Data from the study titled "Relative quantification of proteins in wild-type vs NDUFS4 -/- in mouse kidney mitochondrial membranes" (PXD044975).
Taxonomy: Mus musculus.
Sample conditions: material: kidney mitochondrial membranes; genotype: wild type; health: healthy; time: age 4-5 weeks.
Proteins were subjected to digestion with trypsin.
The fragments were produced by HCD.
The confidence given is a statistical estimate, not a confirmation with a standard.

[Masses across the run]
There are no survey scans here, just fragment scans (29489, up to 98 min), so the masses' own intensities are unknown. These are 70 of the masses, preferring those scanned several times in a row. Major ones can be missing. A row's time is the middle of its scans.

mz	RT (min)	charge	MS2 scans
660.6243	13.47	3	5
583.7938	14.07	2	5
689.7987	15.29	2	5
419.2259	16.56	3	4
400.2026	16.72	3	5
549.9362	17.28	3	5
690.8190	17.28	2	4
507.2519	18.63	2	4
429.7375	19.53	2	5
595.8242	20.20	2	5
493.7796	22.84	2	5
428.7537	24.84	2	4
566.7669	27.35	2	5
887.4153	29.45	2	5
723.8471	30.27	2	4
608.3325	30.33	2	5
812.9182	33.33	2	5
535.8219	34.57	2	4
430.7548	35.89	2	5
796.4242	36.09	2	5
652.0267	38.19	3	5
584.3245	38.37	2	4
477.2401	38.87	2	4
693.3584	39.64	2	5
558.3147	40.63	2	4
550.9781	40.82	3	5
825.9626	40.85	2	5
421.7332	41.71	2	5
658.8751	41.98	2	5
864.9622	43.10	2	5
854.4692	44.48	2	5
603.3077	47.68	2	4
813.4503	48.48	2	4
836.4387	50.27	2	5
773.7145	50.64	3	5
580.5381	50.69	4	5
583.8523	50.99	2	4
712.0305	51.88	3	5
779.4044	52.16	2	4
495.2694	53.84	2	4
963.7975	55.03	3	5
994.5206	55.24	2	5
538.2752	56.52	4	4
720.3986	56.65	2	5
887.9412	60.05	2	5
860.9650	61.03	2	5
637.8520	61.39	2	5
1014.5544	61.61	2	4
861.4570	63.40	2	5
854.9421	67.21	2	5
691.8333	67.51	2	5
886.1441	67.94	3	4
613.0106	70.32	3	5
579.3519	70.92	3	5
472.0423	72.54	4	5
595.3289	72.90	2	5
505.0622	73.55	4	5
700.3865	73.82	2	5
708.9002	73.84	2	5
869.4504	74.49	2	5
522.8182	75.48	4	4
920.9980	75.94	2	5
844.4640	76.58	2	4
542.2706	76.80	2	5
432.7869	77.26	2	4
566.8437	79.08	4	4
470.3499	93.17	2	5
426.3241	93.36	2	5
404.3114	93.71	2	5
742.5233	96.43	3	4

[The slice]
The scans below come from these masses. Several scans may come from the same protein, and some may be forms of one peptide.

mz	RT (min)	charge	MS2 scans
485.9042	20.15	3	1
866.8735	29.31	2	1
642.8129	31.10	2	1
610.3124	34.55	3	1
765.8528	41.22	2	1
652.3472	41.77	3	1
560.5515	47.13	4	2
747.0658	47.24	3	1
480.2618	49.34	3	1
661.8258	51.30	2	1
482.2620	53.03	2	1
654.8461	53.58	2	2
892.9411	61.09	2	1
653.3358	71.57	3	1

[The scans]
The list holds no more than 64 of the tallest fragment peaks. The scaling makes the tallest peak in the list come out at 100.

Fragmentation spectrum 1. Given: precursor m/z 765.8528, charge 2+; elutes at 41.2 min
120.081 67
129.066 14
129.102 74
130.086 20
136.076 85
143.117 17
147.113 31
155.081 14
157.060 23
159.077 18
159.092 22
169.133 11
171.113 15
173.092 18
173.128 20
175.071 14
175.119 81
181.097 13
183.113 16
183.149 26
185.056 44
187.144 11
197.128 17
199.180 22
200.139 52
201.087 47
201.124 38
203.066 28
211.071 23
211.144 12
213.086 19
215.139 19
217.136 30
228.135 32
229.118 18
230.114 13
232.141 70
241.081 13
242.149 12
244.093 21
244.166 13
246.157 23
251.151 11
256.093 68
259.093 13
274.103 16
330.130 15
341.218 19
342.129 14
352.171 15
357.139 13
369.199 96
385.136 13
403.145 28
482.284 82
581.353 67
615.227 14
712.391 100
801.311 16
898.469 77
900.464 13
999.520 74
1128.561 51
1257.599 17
Explained peaks: 175.119 [y1+], 232.141 [y2+], 369.199 [y3+], 482.284 [y4+], 581.353 [y5+], 712.391 [y6+], 898.469 [y7+], 999.520 [y8+], 1128.561 [y9+], 1257.599 [y10+], 203.066 [b2+], 274.103 [b3+], 403.145 [b4+], 352.171 [y3-NH3+], 185.056 [b2-H2O+], 256.093 [b3-H2O+], 385.136 [b4-H2O+], 615.227 [b6-H2O+], 801.311 [b7-H2O+], 175.071 [a2+], 159.077 [internal-SA], 173.092 [internal-AE-CO], 201.087 [internal-AE], 241.081 [internal-EE-H2O], 251.151 [internal-IH], 259.093 [internal-EE], 330.130 [internal-AEE], 159.092 [imm. W]
Sequence: N[Deamidated]SAEETWMVIHGR
Probability: 0.98
Source protein: Cytochrome b5 type B (Cyb5b, Q9CQX2)

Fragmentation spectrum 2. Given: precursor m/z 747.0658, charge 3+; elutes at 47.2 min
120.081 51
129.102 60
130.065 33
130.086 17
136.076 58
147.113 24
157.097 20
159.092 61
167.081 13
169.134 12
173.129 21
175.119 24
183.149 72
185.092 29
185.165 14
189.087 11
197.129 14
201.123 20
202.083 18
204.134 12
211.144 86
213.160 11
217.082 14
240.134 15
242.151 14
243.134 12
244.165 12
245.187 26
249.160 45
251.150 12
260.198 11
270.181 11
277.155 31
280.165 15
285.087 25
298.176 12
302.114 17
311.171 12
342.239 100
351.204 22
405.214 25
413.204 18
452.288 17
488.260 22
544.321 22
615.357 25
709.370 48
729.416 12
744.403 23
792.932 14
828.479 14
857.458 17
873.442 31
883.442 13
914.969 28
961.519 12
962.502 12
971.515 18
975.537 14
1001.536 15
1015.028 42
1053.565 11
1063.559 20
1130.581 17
Explained peaks: 147.113 [y1+], 244.165 [y2+], 544.321 [y5+], 615.357 [y6+], 744.403 [y7+], 873.442 [y8+], 1001.536 [y9+], 1130.581 [y10+], 792.932 [y14++], 857.458 [y15++], 914.969 [y16++], 971.515 [y17++], 1015.028 [y18++], 1063.559 [y19++], 709.370 [y19+++], 211.144 [b2+], 298.176 [b3+], 129.102 [y1-H2O+], 130.086 [y1-NH3+], 962.502 [y17-H2O++], 280.165 [b3-H2O+], 183.149 [a2+], 270.181 [a3+], 413.204 [internal-PSLD]
Sequence: IPSLDELEVIEKEEAGSRPK
Probability: 0.99
Source protein: Sodium-dependent neutral amino acid transporter B(0)AT1 (Slc6a19, Q9D687)

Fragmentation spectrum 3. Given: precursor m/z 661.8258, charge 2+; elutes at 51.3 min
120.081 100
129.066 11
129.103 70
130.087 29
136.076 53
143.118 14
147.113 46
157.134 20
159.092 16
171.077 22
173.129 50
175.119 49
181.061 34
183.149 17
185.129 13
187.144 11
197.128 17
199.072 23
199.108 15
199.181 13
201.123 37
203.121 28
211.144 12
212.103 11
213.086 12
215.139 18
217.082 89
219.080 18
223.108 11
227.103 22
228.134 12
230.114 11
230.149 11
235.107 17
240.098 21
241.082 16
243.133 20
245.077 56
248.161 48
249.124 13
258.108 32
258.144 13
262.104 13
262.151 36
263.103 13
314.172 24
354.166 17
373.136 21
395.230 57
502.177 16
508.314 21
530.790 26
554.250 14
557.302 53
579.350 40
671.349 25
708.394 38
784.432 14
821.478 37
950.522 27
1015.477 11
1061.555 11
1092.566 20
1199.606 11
Explained peaks: 147.113 [y1+], 248.161 [y2+], 395.230 [y3+], 508.314 [y4+], 579.350 [y5+], 708.394 [y6+], 821.478 [y7+], 950.522 [y8+], 245.077 [b2+], 373.136 [b3+], 502.177 [b4+], 129.103 [y1-H2O+], 130.087 [y1-NH3+], 230.149 [y2-H2O+], 1061.555 [y9-NH3+], 530.790 [y9-H2O++], 217.082 [a2+], 314.172 [internal-LEA], 120.081 [imm. F]
Sequence: DEQELEALFTK
Probability: 0.99
Source protein: Nucleobindin-1 (Nucb1, Q02819)

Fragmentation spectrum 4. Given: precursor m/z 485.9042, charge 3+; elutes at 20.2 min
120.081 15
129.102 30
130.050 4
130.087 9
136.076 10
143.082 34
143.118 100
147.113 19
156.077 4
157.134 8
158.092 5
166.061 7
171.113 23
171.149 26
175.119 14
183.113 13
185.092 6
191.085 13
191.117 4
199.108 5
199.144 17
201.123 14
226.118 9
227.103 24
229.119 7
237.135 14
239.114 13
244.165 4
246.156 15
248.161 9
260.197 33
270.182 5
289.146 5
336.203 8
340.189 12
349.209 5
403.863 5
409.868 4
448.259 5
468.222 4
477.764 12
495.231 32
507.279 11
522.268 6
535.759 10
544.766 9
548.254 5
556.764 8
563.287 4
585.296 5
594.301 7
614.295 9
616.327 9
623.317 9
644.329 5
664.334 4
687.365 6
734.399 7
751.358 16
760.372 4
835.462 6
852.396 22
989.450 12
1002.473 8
Explained peaks: 175.119 [y1+], 246.156 [y2+], 522.268 [y4+], 623.317 [y5+], 760.372 [y6+], 1002.473 [y8+], 614.295 [y10++], 409.868 [y10+++], 229.119 [b2+], 158.092 [y1-NH3+], 556.764 [y9-H2O++], 201.123 [a2+], 120.081 [imm. F]
Sequence: LDPQNQHTFEAR
Probability: 0.90
Source protein: Nucleobindin-1 (Nucb1, Q02819)

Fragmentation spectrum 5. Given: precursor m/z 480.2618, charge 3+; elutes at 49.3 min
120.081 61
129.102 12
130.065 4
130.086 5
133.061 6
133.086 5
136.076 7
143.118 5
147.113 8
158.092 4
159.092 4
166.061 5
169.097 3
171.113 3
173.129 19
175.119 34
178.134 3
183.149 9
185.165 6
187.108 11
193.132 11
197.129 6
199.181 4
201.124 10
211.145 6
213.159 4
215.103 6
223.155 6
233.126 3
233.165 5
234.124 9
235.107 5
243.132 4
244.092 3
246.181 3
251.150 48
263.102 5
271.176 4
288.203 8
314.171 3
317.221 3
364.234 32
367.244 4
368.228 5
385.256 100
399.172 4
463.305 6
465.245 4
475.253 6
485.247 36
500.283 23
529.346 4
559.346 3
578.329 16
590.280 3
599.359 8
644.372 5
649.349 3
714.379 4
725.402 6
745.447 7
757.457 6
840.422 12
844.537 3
Explained peaks: 175.119 [y1+], 288.203 [y2+], 385.256 [y3+], 193.132 [y3++], 500.283 [y4+], 714.379 [y6+], 251.150 [b2+], 364.234 [b3+], 463.305 [b4+], 578.329 [b5+], 725.402 [b6+], 840.422 [b7+], 158.092 [y1-NH3+], 271.176 [y2-NH3+], 367.244 [y3-H2O+], 368.228 [y3-NH3+], 223.155 [a2+], 183.149 [internal-PL-CO], 185.165 [internal-IV-CO], 187.108 [internal-VD-CO], 211.145 [internal-PL], 213.159 [internal-IV], 215.103 [internal-VD], 235.107 [internal-DF-CO], 263.102 [internal-DF], 465.245 [internal-HIVD], 475.253 [internal-IVDF], 120.081 [imm. F]
Sequence: LHIVDFDVDPLR
Probability: 0.99
Source protein: Sodium-coupled monocarboxylate transporter 2 (Slc5a12, Q49B93)

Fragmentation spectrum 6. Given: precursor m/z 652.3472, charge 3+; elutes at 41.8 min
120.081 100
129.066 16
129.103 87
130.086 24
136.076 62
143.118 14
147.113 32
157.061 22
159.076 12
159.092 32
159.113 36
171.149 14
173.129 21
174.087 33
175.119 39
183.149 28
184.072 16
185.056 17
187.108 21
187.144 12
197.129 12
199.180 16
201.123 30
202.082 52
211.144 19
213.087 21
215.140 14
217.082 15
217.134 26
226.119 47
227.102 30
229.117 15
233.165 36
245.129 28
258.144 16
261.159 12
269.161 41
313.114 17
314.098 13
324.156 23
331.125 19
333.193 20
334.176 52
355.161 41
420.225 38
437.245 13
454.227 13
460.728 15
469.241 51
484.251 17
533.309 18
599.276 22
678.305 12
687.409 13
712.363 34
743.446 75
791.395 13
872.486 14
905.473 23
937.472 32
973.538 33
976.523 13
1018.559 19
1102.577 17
Explained peaks: 269.161 [y2+], 484.251 [y4+], 599.276 [y5+], 712.363 [y6+], 937.472 [y8+], 469.241 [y8++], 905.473 [b8+], 1018.559 [b9+], 460.728 [y8-NH3++], 211.144 [b2-NH3+], 437.245 [b4-NH3+]
Sequence: KVPEQPPELPQLDSQHL
Probability: 0.90
Source protein: Nucleobindin-1 (Nucb1, Q02819)

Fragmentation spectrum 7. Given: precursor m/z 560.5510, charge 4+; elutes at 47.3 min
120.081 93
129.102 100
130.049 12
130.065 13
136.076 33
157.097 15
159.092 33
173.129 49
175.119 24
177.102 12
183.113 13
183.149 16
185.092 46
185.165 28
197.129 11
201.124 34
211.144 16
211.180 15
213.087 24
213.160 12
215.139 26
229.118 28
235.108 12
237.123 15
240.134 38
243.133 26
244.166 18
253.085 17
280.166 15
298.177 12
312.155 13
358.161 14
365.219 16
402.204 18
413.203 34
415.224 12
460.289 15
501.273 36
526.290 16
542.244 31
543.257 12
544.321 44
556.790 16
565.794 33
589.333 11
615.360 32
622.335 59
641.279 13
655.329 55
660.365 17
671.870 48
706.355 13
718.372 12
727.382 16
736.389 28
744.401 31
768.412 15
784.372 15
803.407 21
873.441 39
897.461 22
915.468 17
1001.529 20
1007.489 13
The same neutral mass as scan 2, at another charge and at about the same time. Recurring here: that scan's b2+, b3+, y2+, y5+, y6+, y7+, y8+ and y9+.
Explained peaks: 244.166 [y2+], 544.321 [y5+], 615.360 [y6+], 744.401 [y7+], 873.441 [y8+], 1001.529 [y9+], 501.273 [y9++], 565.794 [y10++], 622.335 [y11++], 415.224 [y11+++], 671.870 [y12++], 736.389 [y13++], 211.144 [b2+], 298.177 [b3+], 526.290 [b5+], 655.329 [b6+], 768.412 [b7+], 897.461 [b8+], 129.102 [y1-H2O+], 556.790 [y10-H2O++], 280.166 [b3-H2O+], 183.149 [a2+], 358.161 [internal-LDE], 413.203 [internal-PSLD], 542.244 [internal-PSLDE]
Sequence: IPSLDELEVIEKEEAGSRPK
Probability: 0.98
Source protein: Sodium-dependent neutral amino acid transporter B(0)AT1 (Slc6a19, Q9D687)

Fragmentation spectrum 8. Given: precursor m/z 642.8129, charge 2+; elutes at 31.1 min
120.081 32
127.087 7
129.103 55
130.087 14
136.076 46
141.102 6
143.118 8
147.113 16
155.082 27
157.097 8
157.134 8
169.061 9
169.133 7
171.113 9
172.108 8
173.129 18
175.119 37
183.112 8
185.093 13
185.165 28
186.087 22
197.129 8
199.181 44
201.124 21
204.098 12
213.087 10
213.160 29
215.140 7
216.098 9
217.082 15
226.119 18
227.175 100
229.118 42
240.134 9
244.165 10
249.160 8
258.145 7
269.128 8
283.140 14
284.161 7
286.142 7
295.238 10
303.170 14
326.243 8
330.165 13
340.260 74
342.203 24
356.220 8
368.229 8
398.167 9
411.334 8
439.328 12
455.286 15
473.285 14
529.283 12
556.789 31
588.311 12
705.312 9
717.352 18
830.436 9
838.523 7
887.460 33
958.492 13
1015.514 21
Explained peaks: 175.119 [y1+], 473.285 [y4+], 588.311 [y5+], 717.352 [y6+], 830.436 [y7+], 887.460 [y8+], 958.492 [y9+], 1015.514 [y10+], 556.789 [y11++], 398.167 [b5+]
Sequence: GDPGAGLEDNLAR
Probability: 0.99
Source protein: Mannosyl-oligosaccharide 1,2-alpha-mannosidase IA (Man1a1, P45700)

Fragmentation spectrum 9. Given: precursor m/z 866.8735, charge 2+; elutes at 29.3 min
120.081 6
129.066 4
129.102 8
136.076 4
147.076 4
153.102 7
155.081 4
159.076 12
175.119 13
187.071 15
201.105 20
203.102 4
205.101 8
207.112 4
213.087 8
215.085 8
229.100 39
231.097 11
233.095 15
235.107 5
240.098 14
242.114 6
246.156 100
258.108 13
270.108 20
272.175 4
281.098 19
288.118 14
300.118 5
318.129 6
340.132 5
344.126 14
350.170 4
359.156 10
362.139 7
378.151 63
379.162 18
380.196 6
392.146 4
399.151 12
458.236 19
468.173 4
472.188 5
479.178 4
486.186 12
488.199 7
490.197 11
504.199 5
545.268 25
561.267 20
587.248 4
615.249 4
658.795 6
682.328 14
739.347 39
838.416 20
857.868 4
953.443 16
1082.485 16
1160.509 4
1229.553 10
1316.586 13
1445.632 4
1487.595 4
Explained peaks: 175.119 [y1+], 246.156 [y2+], 458.236 [y4+], 545.268 [y5+], 682.328 [y6+], 739.347 [y7+], 838.416 [y8+], 953.443 [y9+], 1082.485 [y10+], 1229.553 [y11+], 1316.586 [y12+], 658.795 [y12++], 1445.632 [y13+], 187.071 [b2+], 288.118 [b3+], 504.199 [b5+], 1487.595 [b14+], 270.108 [b3-H2O+], 399.151 [b4-H2O+], 486.186 [b5-H2O+], 159.076 [a2+], 857.868 [p-H2O++], 203.102 [internal-TE-CO], 207.112 [internal-SF-CO], 213.087 [internal-PD], 231.097 [internal-TE], 235.107 [internal-SF], 300.118 [internal-SPD], 318.129 [internal-TES], 392.146 [internal-FED], 479.178 [internal-SFED], 120.081 [imm. F]
Sequence: DATESFEDVGHSPDAR
Probability: 0.99
Source protein: Cytochrome b5 type B (Cyb5b, Q9CQX2)

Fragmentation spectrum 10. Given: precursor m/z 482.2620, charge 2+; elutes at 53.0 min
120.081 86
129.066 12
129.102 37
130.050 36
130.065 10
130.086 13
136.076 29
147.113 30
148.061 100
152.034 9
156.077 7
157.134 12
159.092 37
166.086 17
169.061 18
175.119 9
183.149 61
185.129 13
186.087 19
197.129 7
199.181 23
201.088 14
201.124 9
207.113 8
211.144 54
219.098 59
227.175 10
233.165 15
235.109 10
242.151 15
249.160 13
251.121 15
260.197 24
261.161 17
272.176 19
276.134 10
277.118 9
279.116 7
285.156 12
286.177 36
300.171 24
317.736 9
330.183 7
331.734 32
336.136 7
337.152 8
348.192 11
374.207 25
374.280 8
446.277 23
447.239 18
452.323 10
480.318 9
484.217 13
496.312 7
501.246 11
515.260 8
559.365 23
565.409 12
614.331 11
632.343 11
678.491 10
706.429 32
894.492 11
Explained peaks: 148.061 [y1+], 219.098 [y2+], 632.343 [b5+], 130.050 [y1-H2O+], 201.088 [y2-H2O+], 501.246 [b4-H2O+], 614.331 [b5-H2O+], 120.081 [imm. F]
Sequence: KFDQLLAE
Probability: 0.70
Also possible: anything else, probability 0.30
Source protein: Myosin-9 (Myh9, Q8VDD5) (or a close relative), if the peptide is right

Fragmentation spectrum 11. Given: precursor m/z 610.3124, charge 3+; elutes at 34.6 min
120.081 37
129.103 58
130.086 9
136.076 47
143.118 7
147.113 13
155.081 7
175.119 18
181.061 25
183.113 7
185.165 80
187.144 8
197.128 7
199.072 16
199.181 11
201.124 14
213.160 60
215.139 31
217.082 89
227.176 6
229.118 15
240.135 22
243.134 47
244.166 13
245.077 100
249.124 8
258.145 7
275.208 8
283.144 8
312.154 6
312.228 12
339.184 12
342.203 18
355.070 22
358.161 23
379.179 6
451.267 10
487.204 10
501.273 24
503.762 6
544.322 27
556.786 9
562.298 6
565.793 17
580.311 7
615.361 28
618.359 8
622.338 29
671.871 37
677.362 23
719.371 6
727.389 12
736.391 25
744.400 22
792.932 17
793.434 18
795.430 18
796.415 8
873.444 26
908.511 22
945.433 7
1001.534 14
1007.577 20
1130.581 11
Compared with scan 7, the neutral mass is about 410.26 Da lighter. Recurring here: scan 7's y7+, y8+, y9+, y9++, y10++, y11++, y12++ and y13++. Moved by the same mass: that scan's b6+ to 245.077 (b2+ here), b7+ to 358.161 (b3+ here), b8+ to 487.204 (b4+ here).
Explained peaks: 147.113 [y1+], 244.166 [y2+], 544.322 [y5+], 615.361 [y6+], 744.400 [y7+], 873.444 [y8+], 1001.534 [y9+], 501.273 [y9++], 1130.581 [y10+], 565.793 [y10++], 622.338 [y11++], 671.871 [y12++], 736.391 [y13++], 792.932 [y14++], 245.077 [b2+], 358.161 [b3+], 487.204 [b4+], 129.103 [y1-H2O+], 130.086 [y1-NH3+], 556.786 [y10-H2O++], 727.389 [y13-H2O++], 217.082 [a2+], 185.165 [internal-VI-CO], 201.124 [internal-EV-CO], 213.160 [internal-VI], 215.139 [internal-EL-CO], 229.118 [internal-EV], 240.135 [internal-EK-H2O], 243.134 [internal-EL], 258.145 [internal-EK], 342.203 [internal-LEV], 793.434 [y14++ M+1]
Sequence: DELEVIEKEEAGSRPK
Probability: 0.99
Source protein: Sodium-dependent neutral amino acid transporter B(0)AT1 (Slc6a19, Q9D687)

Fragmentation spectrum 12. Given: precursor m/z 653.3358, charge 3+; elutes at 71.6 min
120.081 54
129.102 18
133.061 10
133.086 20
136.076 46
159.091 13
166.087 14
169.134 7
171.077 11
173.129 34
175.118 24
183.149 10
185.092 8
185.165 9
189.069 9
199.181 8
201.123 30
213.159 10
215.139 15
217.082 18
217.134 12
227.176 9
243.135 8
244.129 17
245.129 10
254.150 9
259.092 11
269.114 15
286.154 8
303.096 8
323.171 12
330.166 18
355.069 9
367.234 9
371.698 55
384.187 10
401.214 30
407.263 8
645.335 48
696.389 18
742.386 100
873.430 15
Explained peaks: 175.118 [y1+], 401.214 [y3+], 645.335 [y5+], 323.171 [y5++], 742.386 [y6+], 371.698 [y6++], 873.430 [y7+], 217.082 [b2+], 330.166 [b3+], 286.154 [y2-H2O+], 384.187 [y3-NH3+], 696.389 [b7-H2O+], 173.129 [internal-TV-CO], 185.165 [internal-VL-CO], 199.181 [internal-IL-CO], 201.123 [internal-TV], 213.159 [internal-VL], 215.139 [internal-LE-CO], 217.134 [internal-PF-CO], 227.176 [internal-IL], 243.135 [internal-LE], 245.129 [internal-PF], 259.092 [internal-EE], 120.081 [imm. F]
Sequence: TDILATVLEEMPPFPER
Probability: 0.90
Source protein: AP-2 complex subunit alpha-2 (Ap2a2, P17427)

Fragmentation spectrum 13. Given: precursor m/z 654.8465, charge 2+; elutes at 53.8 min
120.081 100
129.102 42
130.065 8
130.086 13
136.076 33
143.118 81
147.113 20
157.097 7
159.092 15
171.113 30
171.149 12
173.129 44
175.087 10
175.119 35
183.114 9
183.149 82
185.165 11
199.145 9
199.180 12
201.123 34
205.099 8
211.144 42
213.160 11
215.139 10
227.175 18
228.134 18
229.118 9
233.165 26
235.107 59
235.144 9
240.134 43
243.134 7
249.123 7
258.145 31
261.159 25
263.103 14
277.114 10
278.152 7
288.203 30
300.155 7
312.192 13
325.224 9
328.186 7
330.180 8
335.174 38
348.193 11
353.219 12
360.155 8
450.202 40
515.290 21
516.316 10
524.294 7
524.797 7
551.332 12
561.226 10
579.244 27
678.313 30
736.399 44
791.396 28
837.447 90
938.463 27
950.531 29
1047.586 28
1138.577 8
Explained peaks: 147.113 [y1+], 791.396 [y7+], 1138.577 [y10+], 171.113 [b2+], 258.145 [b3+], 129.102 [y1-H2O+], 130.086 [y1-NH3+], 240.134 [b3-H2O+], 143.118 [a2+], 330.180 [internal-SFI-H2O], 348.193 [internal-SFI], 120.081 [imm. F], 136.076 [imm. Y]
Sequence: IGSFIYPAPESK
Probability: 0.35
Also possible: IGSIFYPAPESK, probability 0.10; anything else, probability 0.55
Source protein: Sodium-coupled monocarboxylate transporter 2 (Slc5a12, Q49B93), if the peptide is right

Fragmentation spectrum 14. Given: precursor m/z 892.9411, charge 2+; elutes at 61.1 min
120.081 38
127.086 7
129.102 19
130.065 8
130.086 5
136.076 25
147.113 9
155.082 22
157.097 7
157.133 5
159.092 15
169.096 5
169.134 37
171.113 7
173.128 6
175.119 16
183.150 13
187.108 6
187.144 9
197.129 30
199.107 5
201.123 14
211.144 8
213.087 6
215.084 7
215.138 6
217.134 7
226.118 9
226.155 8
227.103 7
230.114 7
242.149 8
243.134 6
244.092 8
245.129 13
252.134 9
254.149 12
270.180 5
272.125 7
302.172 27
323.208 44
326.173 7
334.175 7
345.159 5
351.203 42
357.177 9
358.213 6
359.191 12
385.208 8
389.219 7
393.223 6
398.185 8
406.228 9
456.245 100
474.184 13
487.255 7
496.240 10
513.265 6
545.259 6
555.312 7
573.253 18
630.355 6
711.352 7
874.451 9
Explained peaks: 302.172 [y3+], 359.191 [y4+], 555.312 [y6+], 242.149 [b2+], 357.177 [b3+], 456.245 [b4+], 513.265 [b5+], 187.108 [y2-H2O+], 496.240 [b5-NH3+], 252.134 [internal-PGP], 254.149 [internal-VPG], 270.180 [internal-VGL], 272.125 [internal-DVG], 345.159 [internal-GGMV], 351.203 [internal-VPGP], 385.208 [internal-DVGL], 474.184 [internal-PMGGM], 573.253 [internal-PMGGMV]
Sequence: IQDVGLMPMGGMVPGPVS
Probability: 0.80
Also possible: anything else, probability 0.20
Source protein: Large ribosomal subunit protein bL12m (Mrpl12, Q9DB15), if the peptide is right

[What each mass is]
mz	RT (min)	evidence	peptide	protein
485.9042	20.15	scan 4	LDPQNQHTFEAR	Nucb1
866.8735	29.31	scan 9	DATESFEDVGHSPDAR	Cyb5b
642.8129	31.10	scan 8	GDPGAGLEDNLAR	Man1a1
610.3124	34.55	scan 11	DELEVIEKEEAGSRPK	Slc6a19
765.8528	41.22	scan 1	N[Deamidated]SAEETWMVIHGR	Cyb5b
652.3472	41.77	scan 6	KVPEQPPELPQLDSQHL	Nucb1
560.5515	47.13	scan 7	IPSLDELEVIEKEEAGSRPK	Slc6a19
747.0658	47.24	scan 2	IPSLDELEVIEKEEAGSRPK	Slc6a19
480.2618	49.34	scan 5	LHIVDFDVDPLR	Slc5a12
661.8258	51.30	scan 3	DEQELEALFTK	Nucb1
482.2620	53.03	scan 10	KFDQLLAE (uncertain)	Myh9 (or a close relative), if the peptide is right
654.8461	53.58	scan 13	IGSFIYPAPESK (only a guess)	Slc5a12, if the peptide is right
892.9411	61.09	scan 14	IQDVGLMPMGGMVPGPVS (uncertain)	Mrpl12, if the peptide is right
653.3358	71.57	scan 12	TDILATVLEEMPPFPER	Ap2a2

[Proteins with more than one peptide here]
- Scans 1 and 9: 2 peptides of Cytochrome b5 type B (Cyb5b, Q9CQX2). These scans cover residues 32-44 and 69-84 of its 146 residues.
- Scans 2, 7 and 11: 2 peptides of Sodium-dependent neutral amino acid transporter B(0)AT1 (Slc6a19, Q9D687). These scans cover residues 15-34 of its 634 residues.
- Scans 3, 4 and 6: 3 peptides of Nucleobindin-1 (Nucb1, Q02819). These scans cover residues 140-151, 260-270 and 443-459 of its 459 residues.